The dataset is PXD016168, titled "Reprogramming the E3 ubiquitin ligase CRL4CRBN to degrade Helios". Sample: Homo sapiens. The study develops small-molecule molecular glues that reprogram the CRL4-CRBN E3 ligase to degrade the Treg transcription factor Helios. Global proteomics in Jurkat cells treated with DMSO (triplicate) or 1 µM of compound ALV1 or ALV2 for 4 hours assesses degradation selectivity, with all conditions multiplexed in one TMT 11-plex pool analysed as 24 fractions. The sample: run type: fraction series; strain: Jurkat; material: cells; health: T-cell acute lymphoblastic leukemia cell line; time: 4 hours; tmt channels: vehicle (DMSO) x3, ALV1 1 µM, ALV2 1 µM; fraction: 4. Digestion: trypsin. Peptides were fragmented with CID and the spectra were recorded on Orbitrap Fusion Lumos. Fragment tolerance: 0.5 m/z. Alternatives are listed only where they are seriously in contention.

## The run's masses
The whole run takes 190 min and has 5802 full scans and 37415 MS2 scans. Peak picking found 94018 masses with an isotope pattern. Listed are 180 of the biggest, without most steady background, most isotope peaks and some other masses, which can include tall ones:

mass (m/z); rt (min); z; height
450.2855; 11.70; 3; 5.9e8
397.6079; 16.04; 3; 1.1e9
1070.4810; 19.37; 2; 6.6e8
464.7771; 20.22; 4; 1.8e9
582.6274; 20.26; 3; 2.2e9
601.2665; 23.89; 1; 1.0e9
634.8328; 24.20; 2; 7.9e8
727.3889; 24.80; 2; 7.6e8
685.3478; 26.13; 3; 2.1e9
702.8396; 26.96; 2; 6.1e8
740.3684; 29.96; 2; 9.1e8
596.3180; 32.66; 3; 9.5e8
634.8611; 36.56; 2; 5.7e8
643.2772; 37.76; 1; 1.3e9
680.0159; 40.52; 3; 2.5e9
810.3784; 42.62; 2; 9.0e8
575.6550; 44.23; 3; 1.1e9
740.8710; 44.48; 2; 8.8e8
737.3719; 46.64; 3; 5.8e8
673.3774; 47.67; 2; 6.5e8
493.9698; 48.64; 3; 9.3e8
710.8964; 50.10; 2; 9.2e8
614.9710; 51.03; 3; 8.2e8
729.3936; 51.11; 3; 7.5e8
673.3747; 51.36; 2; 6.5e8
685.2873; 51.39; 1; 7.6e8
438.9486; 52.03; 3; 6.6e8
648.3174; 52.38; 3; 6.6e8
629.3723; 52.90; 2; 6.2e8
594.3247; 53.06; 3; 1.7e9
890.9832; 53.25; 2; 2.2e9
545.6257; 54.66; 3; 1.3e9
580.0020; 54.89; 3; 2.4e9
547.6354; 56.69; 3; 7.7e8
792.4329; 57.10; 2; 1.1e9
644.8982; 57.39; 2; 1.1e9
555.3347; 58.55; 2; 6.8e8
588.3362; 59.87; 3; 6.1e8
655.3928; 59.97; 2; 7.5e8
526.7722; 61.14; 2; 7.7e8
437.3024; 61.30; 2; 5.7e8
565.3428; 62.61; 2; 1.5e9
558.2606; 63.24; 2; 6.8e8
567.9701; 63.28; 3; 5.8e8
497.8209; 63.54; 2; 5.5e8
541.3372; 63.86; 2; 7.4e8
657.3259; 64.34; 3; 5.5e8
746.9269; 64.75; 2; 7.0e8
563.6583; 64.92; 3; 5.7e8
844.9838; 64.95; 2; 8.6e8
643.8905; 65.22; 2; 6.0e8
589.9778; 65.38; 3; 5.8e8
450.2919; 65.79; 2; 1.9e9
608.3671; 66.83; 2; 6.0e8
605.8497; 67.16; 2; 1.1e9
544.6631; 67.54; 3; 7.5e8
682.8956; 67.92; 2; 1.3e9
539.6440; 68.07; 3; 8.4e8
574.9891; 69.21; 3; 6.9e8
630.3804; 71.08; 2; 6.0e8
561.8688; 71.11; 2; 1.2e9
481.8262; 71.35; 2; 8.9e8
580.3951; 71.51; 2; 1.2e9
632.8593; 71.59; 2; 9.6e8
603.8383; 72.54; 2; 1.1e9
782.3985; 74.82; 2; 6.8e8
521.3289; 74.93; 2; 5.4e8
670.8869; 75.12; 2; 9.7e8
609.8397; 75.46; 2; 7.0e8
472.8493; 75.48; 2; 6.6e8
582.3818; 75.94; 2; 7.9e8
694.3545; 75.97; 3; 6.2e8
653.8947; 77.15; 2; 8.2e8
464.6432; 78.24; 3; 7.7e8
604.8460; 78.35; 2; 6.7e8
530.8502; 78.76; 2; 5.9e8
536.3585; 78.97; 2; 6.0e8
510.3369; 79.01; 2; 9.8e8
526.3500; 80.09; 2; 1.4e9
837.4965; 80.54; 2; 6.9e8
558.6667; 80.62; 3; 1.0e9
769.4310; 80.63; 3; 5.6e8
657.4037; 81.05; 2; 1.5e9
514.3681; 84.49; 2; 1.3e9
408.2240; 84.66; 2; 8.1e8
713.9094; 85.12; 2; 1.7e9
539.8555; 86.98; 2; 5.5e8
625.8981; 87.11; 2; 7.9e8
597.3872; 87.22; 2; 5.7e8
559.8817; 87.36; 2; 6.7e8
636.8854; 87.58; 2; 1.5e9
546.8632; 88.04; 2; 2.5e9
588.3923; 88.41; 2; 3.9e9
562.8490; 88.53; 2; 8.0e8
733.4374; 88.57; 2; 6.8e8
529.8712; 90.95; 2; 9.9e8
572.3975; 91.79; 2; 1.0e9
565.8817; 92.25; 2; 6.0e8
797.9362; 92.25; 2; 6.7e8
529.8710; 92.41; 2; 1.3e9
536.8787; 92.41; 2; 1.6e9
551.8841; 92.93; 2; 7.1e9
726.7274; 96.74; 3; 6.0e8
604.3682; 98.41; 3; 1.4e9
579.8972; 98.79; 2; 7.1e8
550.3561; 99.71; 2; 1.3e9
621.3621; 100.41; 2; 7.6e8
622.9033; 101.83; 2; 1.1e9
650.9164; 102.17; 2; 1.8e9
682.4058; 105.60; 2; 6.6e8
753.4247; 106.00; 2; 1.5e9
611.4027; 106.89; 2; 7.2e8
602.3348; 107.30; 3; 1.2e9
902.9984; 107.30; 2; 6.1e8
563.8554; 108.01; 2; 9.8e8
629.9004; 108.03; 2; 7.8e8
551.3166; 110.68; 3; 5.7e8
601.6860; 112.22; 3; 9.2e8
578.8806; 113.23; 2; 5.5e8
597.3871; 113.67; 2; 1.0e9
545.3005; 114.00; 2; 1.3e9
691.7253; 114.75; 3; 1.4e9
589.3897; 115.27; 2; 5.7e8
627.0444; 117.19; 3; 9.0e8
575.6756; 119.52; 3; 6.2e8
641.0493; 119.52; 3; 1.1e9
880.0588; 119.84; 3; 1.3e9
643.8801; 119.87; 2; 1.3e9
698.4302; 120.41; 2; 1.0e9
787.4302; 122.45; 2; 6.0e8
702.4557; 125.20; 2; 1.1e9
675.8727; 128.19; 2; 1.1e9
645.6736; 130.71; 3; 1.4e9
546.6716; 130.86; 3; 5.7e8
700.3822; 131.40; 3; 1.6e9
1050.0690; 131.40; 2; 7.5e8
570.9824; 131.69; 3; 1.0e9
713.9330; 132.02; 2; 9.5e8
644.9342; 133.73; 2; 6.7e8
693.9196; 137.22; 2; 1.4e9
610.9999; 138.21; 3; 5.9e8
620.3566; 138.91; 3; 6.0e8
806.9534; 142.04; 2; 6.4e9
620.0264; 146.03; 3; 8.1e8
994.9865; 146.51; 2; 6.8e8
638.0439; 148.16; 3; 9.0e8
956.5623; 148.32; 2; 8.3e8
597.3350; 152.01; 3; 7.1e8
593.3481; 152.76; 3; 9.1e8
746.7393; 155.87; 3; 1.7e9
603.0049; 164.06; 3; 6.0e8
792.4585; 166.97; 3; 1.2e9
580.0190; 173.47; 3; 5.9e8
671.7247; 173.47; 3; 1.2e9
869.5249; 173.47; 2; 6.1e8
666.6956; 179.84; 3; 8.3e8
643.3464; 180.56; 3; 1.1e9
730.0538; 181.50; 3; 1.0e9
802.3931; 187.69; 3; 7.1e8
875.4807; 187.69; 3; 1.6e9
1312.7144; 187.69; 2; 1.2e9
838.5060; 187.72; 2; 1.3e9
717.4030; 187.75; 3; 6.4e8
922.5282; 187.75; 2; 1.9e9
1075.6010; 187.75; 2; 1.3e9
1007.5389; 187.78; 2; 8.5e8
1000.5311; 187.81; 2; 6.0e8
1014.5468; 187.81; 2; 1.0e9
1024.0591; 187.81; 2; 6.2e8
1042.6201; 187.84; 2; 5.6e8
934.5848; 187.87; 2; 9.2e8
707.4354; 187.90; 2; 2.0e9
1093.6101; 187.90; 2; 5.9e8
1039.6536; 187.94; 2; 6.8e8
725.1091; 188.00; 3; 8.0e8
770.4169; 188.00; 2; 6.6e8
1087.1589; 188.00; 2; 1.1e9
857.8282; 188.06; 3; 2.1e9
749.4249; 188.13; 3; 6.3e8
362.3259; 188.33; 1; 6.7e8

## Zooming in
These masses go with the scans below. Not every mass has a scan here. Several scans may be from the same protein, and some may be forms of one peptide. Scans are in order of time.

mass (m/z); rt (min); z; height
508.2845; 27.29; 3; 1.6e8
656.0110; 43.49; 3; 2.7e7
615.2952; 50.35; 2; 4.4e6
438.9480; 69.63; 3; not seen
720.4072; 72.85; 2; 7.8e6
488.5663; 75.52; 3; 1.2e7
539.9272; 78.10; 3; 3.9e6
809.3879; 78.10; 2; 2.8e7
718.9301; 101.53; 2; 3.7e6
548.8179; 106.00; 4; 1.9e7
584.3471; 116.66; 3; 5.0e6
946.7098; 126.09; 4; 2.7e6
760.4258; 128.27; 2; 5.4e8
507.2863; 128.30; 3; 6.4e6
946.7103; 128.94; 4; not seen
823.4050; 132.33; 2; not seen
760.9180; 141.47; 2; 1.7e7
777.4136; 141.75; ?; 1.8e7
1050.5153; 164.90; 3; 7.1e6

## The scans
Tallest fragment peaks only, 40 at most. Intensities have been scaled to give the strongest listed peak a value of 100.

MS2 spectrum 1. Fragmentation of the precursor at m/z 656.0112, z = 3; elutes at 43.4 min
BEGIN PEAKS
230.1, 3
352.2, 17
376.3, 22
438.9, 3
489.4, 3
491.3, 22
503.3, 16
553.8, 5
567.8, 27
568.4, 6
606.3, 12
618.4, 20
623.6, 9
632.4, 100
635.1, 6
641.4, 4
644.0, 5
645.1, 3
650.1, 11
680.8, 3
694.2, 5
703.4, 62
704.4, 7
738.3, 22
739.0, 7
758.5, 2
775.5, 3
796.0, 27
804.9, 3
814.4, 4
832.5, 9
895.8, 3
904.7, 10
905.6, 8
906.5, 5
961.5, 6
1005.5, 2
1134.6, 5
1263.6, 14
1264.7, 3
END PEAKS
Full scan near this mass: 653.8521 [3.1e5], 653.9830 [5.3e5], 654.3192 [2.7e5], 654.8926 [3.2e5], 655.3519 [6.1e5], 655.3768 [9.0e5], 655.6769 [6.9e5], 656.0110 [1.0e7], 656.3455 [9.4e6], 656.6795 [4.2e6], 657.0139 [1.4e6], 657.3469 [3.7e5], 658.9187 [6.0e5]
Best match: [+229.1629]-REFLTEEEPDDK[+229.1629]
Certainty: confident, 99%
Competing matches: nothing close
From: Cyclin-dependent kinase 8 (CDK8, P49336)
Identified fragments:
352.2	y4^2+
376.3	y1
438.9	b5^2+
491.3	y2
503.3	b6^2+
567.8	b7^2+
606.3	y3
623.6	b8-H2O^2+ or b8-NH3^2+
632.4	b8^2+
650.1	precursor-H2O^3+
680.8	b9^2+
703.4	y4
704.4	y4 M+1
738.3	b10^2+
758.5	b4-NH3
775.5	b4
796.0	b11^2+
814.4	y5-H2O
832.5	y5
961.5	y6
1005.5	b6
1134.6	b7
1263.6	b8
1264.7	b8 M+1

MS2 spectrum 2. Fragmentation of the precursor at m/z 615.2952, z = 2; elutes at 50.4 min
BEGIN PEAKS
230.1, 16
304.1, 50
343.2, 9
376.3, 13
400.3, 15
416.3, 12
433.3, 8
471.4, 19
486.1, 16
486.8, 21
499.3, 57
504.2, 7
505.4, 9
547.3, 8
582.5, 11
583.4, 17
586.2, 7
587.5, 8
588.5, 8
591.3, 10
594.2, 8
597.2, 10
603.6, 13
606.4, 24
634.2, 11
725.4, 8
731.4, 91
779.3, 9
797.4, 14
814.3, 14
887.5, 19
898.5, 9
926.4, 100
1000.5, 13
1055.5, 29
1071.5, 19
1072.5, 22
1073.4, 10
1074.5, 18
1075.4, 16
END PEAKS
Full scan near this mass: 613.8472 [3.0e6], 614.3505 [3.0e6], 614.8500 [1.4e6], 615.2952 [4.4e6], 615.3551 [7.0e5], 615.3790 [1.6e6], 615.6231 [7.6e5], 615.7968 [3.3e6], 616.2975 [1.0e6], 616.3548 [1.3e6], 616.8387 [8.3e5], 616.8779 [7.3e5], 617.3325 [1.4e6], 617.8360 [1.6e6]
Best match: [+229.1629]-WMSYEER
Certainty: confident, 99%
Competing matches: nothing close
From: Phospholipase DDHD1 (DDHD1, Q8NEL9)
Identified fragments:
304.1	y2
416.3	b1
433.3	y3
547.3	b2
634.2	b3
779.3	b4-H2O
797.4	b4
814.3	y6
926.4	b5
1055.5	b6

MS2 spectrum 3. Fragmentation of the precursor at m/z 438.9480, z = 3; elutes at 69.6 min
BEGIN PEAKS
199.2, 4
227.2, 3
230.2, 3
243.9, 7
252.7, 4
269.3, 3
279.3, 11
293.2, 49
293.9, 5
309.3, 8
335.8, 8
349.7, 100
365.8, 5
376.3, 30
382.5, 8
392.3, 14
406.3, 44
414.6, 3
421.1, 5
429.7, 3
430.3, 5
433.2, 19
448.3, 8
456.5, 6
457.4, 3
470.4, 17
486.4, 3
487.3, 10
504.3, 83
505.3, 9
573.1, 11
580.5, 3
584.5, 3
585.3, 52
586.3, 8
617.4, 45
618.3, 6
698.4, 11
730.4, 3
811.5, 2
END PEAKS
Best match: [+229.1629]-AFHLLQK[+229.1629]
Certainty: confident, 98%
Competing matches: nothing close
From: Cyclin-dependent kinase 8 (CDK8, P49336)
Identified fragments:
252.7	y2^2+
293.2	b3^2+
309.3	y3^2+
349.7	b4^2+
365.8	y4^2+
376.3	y1
406.3	b5^2+
430.3	b2-H2O
433.2	precursor-H2O^3+
448.3	b2
470.4	b6^2+
486.4	y2-H2O
487.3	y2-NH3
504.3	y2
505.3	y2 M+1
585.3	b3
586.3	b3 M+1
617.4	y3
618.3	y3 M+1
698.4	b4
730.4	y4
811.5	b5

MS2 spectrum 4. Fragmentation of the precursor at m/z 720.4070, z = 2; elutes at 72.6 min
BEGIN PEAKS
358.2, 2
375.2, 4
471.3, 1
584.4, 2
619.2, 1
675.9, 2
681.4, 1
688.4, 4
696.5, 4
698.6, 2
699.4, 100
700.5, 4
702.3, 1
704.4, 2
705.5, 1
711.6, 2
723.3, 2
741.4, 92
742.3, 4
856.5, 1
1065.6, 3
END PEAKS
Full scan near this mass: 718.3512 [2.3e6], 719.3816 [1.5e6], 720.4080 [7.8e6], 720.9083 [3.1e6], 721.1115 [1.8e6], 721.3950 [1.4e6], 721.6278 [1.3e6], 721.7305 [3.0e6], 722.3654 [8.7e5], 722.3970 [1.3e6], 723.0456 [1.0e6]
Best match: [+229.1629]-QLLDPPGDLSR
Certainty: confident, 99%
Competing matches: nothing close
From: Up-regulator of cell proliferation (URGCP, Q8TCY9)
Identified fragments:
375.2	y3
471.3	b2
584.4	b3
681.4	b4-H2O
699.4	b4
700.5	b4 M+1
711.6	precursor-H2O^2+
723.3	y7-H2O
741.4	y7
742.3	y7 M+1

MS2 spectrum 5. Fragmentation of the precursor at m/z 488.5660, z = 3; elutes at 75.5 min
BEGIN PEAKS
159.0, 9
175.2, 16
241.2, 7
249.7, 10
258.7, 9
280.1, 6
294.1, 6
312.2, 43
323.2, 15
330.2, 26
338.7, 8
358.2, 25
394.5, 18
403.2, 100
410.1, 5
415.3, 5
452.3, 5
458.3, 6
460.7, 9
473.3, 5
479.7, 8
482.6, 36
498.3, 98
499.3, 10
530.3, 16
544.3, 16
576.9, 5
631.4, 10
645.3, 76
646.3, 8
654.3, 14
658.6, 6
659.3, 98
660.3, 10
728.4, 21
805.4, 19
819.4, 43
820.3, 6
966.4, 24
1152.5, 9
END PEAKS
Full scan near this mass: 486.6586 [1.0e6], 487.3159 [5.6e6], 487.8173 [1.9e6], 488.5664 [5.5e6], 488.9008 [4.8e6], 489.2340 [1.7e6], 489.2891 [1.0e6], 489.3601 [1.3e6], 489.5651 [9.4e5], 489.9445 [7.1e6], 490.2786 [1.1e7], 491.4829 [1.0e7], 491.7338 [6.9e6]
Best match: [+229.1629]-QWDC[+57.0215]FWHR
Certainty: confident, 99%
Competing matches: nothing close
From: Up-regulator of cell proliferation (URGCP, Q8TCY9)
Identified fragments:
159.0	immonium W
175.2	y1
249.7	y3^2+
294.1	y2-H2O
312.2	y2
323.2	y4^2+
330.2	a1
358.2	b1
403.2	y5^2+
410.1	b4^2+
460.7	y6^2+
482.6	precursor-H2O^3+
498.3	y3
499.3	y3 M+1
544.3	b2
576.9	b6^2+
631.4	a3
645.3	y4 or b7^2+
659.3	b3
660.3	b3 M+1
805.4	y5
819.4	b4
820.3	b4 M+1
966.4	b5
1152.5	b6

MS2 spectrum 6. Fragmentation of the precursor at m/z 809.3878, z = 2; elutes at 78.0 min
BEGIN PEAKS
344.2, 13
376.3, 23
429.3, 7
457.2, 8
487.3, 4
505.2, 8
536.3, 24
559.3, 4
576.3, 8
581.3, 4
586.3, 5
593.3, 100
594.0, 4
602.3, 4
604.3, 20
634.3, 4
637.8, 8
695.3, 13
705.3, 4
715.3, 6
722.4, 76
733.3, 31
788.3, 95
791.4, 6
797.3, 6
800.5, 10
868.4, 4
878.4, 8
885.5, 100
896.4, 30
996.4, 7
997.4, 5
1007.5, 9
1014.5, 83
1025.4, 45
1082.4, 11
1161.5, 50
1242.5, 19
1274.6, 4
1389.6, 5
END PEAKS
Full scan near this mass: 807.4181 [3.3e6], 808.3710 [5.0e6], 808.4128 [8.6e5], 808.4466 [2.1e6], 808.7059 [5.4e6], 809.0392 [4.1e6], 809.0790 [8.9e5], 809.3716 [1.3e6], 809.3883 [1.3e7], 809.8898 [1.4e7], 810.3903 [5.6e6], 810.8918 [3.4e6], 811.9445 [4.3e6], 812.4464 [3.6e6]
Best match: VEDLFEYEGC[+57.0215]K[+229.1629]
Certainty: confident, 99%
Competing matches: nothing close
From: Cyclin-dependent kinase 8 (CDK8, P49336) (or a close relative)
Identified fragments:
344.2	b3
376.3	y1
429.3	a4
457.2	b4
536.3	y2
581.3	y7^2+
586.3	b5-H2O
593.3	y3
604.3	b5
637.8	y8^2+
695.3	y9^2+
715.3	b6-H2O
722.4	y4
733.3	b6
800.5	precursor-H2O^2+
878.4	b7-H2O
885.5	y5
896.4	b7
996.4	y6-H2O
1007.5	b8-H2O
1014.5	y6
1025.4	b8
1082.4	b9
1161.5	y7
1242.5	b10
1274.6	y8
1389.6	y9

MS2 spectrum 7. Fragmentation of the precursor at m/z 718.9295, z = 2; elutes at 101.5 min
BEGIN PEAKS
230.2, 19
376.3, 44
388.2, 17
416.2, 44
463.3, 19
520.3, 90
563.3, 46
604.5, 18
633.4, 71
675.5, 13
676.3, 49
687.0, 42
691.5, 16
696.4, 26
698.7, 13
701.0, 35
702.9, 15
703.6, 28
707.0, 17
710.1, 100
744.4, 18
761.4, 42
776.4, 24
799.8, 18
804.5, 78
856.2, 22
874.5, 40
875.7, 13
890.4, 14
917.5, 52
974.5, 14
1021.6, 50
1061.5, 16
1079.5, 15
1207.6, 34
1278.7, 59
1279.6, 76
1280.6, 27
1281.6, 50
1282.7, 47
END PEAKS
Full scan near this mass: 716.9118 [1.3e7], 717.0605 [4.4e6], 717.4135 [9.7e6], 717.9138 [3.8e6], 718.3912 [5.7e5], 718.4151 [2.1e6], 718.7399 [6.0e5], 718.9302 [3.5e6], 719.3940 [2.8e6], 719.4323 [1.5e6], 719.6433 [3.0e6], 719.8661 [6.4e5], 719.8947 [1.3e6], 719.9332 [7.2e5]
Best match: [+229.1629]-GEFLQLGSK[+229.1629]
Certainty: confident, 99%
Competing matches: nothing close
From: All trans-polyprenyl-diphosphate synthase PDSS1 (PDSS1, Q5T2R2)
Identified fragments:
376.3	y1
388.2	a2
416.2	b2
463.3	y2
520.3	y3
563.3	b3
633.4	y4
676.3	b4
710.1	precursor-H2O^2+
744.4	y5-NH3
761.4	y5
776.4	a5
804.5	b5
874.5	y6
875.7	y6 M+1
917.5	b6
974.5	b7
1021.6	y7
1061.5	b8

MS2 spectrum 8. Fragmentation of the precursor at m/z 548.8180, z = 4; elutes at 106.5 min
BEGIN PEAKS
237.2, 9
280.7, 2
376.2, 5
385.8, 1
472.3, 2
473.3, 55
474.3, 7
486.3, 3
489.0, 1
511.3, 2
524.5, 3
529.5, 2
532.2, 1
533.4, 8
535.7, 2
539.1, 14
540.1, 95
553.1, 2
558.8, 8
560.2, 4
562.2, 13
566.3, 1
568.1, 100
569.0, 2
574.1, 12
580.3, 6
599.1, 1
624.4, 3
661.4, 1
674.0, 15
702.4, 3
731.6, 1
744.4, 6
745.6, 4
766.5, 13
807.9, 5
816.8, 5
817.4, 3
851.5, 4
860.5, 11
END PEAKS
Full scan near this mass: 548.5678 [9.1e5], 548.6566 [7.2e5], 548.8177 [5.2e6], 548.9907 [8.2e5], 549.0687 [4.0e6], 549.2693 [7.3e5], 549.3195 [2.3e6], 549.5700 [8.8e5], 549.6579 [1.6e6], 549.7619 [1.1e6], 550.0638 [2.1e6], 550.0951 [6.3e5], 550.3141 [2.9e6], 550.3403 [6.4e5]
Best match: [+229.1629]-YGLIYHASLVGQTSPK[+229.1629]
Certainty: confident, 99%
Competing matches: nothing close
From: Nucleolar protein 58 (NOP58, Q9Y2X3)
Identified fragments:
237.2	y2^2+
280.7	y3^2+
376.2	y1
473.3	y2
474.3	y2 M+1
524.5	b7^2+
560.2	y3
568.1	b8^2+
624.4	b9^2+
674.0	b10^2+
702.4	b11^2+
766.5	b12^2+
807.9	b13-H2O^2+
860.5	b14^2+

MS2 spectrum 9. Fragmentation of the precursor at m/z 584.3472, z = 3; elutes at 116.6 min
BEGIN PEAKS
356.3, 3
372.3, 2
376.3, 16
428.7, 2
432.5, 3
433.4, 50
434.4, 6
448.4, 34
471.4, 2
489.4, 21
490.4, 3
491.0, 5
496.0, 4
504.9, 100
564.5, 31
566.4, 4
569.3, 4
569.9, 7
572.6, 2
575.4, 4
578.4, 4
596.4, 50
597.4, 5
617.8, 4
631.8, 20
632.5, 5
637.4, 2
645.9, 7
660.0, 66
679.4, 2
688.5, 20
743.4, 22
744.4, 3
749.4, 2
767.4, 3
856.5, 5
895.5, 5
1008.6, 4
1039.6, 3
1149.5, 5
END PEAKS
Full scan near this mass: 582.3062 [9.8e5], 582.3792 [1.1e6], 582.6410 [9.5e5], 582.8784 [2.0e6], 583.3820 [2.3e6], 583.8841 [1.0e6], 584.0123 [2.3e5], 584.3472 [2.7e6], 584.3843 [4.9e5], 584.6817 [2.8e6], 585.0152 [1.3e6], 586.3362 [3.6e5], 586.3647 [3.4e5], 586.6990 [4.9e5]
Best match: [+229.1629]-HLSSLQLFYGK[+229.1629]
Certainty: confident, 99%
Competing matches: nothing close
From: Sodium channel modifier 1 (SCNM1, Q9BWG6)
Identified fragments:
372.3	y4^2+
376.3	y1
428.7	y5^2+
433.4	y2
434.4	y2 M+1
448.4	b6^2+
504.9	b7^2+
569.3	b8-H2O^2+
596.4	y3
597.4	y3 M+1
660.0	b9^2+
688.5	b10^2+
743.4	y4
744.4	y4 M+1
767.4	b5
856.5	y5
895.5	b6
1008.6	b7

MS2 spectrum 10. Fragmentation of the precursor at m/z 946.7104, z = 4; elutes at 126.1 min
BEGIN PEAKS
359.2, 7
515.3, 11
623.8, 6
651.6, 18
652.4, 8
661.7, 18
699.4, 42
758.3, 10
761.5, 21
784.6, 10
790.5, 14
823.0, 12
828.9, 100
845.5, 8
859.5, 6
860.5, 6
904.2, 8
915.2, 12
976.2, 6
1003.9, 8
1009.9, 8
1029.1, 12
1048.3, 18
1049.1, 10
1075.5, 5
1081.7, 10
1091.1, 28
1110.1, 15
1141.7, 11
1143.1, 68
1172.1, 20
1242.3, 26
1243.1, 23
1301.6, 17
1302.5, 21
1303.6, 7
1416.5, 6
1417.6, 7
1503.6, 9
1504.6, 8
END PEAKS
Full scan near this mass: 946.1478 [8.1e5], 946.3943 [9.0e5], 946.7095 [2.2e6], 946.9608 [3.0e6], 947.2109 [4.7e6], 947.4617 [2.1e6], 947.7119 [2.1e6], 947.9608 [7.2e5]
Best match: [+229.1629]-K[+229.1629]QEVPHDGPM[+15.9949]C[+57.0215]DLLWSDPEDTTGWGVSPR
Certainty: confident, 99%
Competing matches: nothing close
From: Serine/threonine-protein phosphatase 4 catalytic subunit (PPP4C, P60510)
Identified fragments:
359.2	y3
515.3	y5
651.6	y12^2+
699.4	b14^3+
758.3	y7
790.5	b16^3+
828.9	b17^3+
845.5	y15^2+
859.5	y8
904.2	b19^3+
1048.3	b14^2+
1075.5	y10
1242.3	b17^2+
1301.6	y12
1416.5	y13
1503.6	y14
1504.6	y14 M+1

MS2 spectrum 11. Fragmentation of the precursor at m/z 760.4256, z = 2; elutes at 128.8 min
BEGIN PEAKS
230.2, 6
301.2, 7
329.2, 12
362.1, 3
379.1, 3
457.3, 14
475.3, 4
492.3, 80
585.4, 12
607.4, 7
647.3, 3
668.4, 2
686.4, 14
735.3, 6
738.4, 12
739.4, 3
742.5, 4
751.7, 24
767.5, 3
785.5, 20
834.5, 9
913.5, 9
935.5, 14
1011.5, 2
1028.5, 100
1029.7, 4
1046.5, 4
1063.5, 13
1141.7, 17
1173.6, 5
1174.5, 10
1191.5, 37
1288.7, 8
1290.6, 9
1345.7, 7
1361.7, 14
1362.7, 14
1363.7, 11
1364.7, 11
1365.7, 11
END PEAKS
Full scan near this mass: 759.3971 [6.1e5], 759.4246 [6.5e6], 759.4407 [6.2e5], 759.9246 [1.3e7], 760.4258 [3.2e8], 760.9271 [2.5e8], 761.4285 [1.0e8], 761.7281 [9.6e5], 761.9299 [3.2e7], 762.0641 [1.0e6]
Best match: [+229.1629]-VQQTVQDLFGR
Certainty: confident, 99%
Competing matches: nothing close
From: Stress-70 protein, mitochondrial (HSPA9, P38646)
Identified fragments:
301.2	a1
329.2	b1
362.1	y3-NH3
379.1	y3
457.3	b2
475.3	y4-NH3
492.3	y4
585.4	b3
607.4	y5
668.4	b4-H2O
686.4	b4
735.3	y6
751.7	precursor-H2O^2+
767.5	b5-H2O
785.5	b5
834.5	y7
913.5	b6
935.5	y8
1011.5	b7-NH3
1028.5	b7
1029.7	b7 M+1
1046.5	y9-NH3
1063.5	y9
1141.7	b8
1173.6	y10-H2O
1174.5	y10-NH3
1191.5	y10
1288.7	b9
1345.7	b10

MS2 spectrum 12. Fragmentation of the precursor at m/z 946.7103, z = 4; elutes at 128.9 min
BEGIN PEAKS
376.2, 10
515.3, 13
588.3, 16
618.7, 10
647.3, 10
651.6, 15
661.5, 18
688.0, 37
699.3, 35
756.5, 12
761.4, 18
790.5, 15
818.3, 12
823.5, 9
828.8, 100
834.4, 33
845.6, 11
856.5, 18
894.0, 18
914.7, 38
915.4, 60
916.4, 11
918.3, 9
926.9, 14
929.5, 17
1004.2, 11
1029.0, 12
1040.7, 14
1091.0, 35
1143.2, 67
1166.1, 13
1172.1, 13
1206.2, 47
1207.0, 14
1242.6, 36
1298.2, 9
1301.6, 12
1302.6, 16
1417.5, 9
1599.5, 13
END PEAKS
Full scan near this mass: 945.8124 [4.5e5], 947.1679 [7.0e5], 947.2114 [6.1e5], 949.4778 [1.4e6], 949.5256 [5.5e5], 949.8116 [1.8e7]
Same precursor as scan 10, but 3 min later. The peaks in common include that scan's b14^3+, b17^3+, y5, y12, y12^2+ and y15^2+.
Best match: [+229.1629]-K[+229.1629]QEVPHDGPM[+15.9949]C[+57.0215]DLLWSDPEDTTGWGVSPR
Certainty: probable, 90%
Competing matches: nothing close
From: Serine/threonine-protein phosphatase 4 catalytic subunit (PPP4C, P60510)
Identified fragments:
515.3	y5
647.3	b7^2+
651.6	y12^2+
699.3	b14^3+
761.4	b15^3+
828.8	b17^3+
845.6	y15^2+
915.4	y24^3+
1040.7	b5
1091.0	b24^3+
1301.6	y12
1599.5	y28^2+

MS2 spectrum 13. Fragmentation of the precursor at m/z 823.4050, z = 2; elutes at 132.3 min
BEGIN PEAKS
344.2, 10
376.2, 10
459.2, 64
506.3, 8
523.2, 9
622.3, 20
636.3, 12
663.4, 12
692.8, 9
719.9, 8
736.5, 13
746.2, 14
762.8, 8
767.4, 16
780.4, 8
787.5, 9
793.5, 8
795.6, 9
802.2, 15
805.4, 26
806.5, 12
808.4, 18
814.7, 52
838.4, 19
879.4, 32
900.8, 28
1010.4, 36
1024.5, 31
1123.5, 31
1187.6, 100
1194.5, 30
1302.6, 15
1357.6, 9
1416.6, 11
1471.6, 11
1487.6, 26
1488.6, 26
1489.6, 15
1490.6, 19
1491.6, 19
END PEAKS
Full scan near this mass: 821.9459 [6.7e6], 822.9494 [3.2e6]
Best match: [+229.1629]-NDYWAMLAYNR
Certainty: confident, 99%
Competing matches: nothing close
From: WW domain-containing oxidoreductase (WWOX, Q9NZC7)
Identified fragments:
344.2	b1
459.2	b2
506.3	y4-NH3
523.2	y4
622.3	b3
636.3	y5
767.4	y6
780.4	a4
808.4	b4
814.7	precursor-H2O^2+
838.4	y7
879.4	b5
1010.4	b6
1024.5	y8
1123.5	b7
1187.6	y9
1194.5	b8
1302.6	y10
1357.6	b9
1471.6	b10

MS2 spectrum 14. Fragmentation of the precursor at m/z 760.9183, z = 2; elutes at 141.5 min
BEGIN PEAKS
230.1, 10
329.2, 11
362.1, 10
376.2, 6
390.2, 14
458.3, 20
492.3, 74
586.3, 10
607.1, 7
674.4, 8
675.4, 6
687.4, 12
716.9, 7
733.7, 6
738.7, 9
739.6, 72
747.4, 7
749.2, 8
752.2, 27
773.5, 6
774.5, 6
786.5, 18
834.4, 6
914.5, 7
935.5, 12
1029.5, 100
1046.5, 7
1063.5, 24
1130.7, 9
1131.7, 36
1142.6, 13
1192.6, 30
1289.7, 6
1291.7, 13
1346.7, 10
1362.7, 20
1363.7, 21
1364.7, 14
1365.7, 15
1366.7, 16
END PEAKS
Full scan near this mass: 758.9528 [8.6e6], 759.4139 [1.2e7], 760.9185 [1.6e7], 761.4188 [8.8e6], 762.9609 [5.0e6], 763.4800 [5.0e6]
Compared with scan 11, this peptide measures about 0.99 Da heavier. The peaks in common include that scan's b1, y4, y7, y8 and y9.
Best match: [+229.1629]-VQ[+0.9840]QTVQDLFGR
Certainty: confident, 99%
Competing matches: nothing close
From: Stress-70 protein, mitochondrial (HSPA9, P38646)
Identified fragments:
329.2	b1
362.1	y3-NH3
458.3	b2
492.3	y4
586.3	b3
687.4	b4
752.2	precursor-H2O^2+
786.5	b5
834.4	y7
914.5	b6
935.5	y8
1029.5	b7
1046.5	y9-NH3
1063.5	y9
1142.6	b8
1192.6	y10
1289.7	b9
1346.7	b10

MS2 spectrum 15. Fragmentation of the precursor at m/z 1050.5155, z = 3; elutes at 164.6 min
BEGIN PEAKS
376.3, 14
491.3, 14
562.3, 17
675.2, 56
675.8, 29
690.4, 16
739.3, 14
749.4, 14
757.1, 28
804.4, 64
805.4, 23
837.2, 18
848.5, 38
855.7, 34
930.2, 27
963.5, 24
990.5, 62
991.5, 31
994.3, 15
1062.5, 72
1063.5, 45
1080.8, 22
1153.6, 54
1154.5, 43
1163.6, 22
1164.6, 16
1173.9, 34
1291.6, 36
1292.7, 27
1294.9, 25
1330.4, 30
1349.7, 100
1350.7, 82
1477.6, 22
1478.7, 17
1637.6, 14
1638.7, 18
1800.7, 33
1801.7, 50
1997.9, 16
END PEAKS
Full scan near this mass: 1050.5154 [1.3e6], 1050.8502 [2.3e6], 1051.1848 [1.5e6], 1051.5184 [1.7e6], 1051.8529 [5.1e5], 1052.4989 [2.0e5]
Best match: [+229.1629]-GGLYEVDVTQGEC[+57.0215]YPVYWNQADK[+229.1629]
Certainty: confident, 99%
Competing matches: nothing close
From: Phospholipase DDHD1 (DDHD1, Q8NEL9)
Identified fragments:
376.3	y1
491.3	y2
562.3	y3
675.2	b11^2+
675.8	y9^2+
690.4	y4
739.3	b12^2+
749.4	b5
757.1	y10^2+
804.4	y5
805.4	y5 M+1
837.2	y11^2+
848.5	b6
930.2	y13^2+
963.5	b7
990.5	y6
991.5	y6 M+1
994.3	y14^2+
1062.5	b8
1063.5	b8 M+1
1080.8	b17^2+
1153.6	y7
1154.5	y7 M+1
1163.6	b9
1164.6	b9 M+1
1173.9	b18^2+
1291.6	b10
1292.7	b10 M+1
1294.9	b20^2+
1330.4	b21^2+
1349.7	y9
1350.7	y9 M+1
1477.6	b12
1478.7	b12 M+1
1637.6	b13
1800.7	b14
1801.7	y12

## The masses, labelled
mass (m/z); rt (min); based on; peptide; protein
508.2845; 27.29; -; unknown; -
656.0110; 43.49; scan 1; [+229.1629]-REFLTEEEPDDK[+229.1629]; CDK8
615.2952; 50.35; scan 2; [+229.1629]-WMSYEER; DDHD1
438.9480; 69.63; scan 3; [+229.1629]-AFHLLQK[+229.1629]; CDK8
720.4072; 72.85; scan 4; [+229.1629]-QLLDPPGDLSR; URGCP
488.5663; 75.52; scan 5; [+229.1629]-QWDC[+57.0215]FWHR; URGCP
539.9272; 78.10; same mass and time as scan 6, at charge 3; VEDLFEYEGC[+57.0215]K[+229.1629]; CDK8 (or a close relative)
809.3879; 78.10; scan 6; VEDLFEYEGC[+57.0215]K[+229.1629]; CDK8 (or a close relative)
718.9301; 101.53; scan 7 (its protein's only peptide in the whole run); [+229.1629]-GEFLQLGSK[+229.1629]; PDSS1 (rests on one peptide)
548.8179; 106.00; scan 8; [+229.1629]-YGLIYHASLVGQTSPK[+229.1629]; NOP58
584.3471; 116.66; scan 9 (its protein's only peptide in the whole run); [+229.1629]-HLSSLQLFYGK[+229.1629]; SCNM1 (rests on one peptide)
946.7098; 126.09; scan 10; [+229.1629]-K[+229.1629]QEVPHDGPM[+15.9949]C[+57.0215]DLLWSDPEDTTGWGVSPR; PPP4C
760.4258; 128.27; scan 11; [+229.1629]-VQQTVQDLFGR; HSPA9
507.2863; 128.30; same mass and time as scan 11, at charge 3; [+229.1629]-VQQTVQDLFGR; HSPA9
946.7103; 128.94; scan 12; [+229.1629]-K[+229.1629]QEVPHDGPM[+15.9949]C[+57.0215]DLLWSDPEDTTGWGVSPR; PPP4C
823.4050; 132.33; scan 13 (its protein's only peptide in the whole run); [+229.1629]-NDYWAMLAYNR; WWOX (rests on one peptide)
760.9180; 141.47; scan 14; [+229.1629]-VQ[+0.9840]QTVQDLFGR; HSPA9
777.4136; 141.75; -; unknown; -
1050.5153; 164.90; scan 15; [+229.1629]-GGLYEVDVTQGEC[+57.0215]YPVYWNQADK[+229.1629]; DDHD1

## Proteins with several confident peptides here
- Scans 1, 3 and 6: 3 peptides of Cyclin-dependent kinase 8 (CDK8, P49336). These scans cover residues 16-26, 308-314 and 356-367 of its 464 residues. 1 of the peptides could also come from a close relative.
- Scans 2 and 15: 2 peptides of Phospholipase DDHD1 (DDHD1, Q8NEL9). These scans cover residues 261-283 and 571-577 of its 900 residues.
- Scans 4 and 5: 2 peptides of Up-regulator of cell proliferation (URGCP, Q8TCY9). These scans cover residues 289-296 and 837-847 of its 931 residues.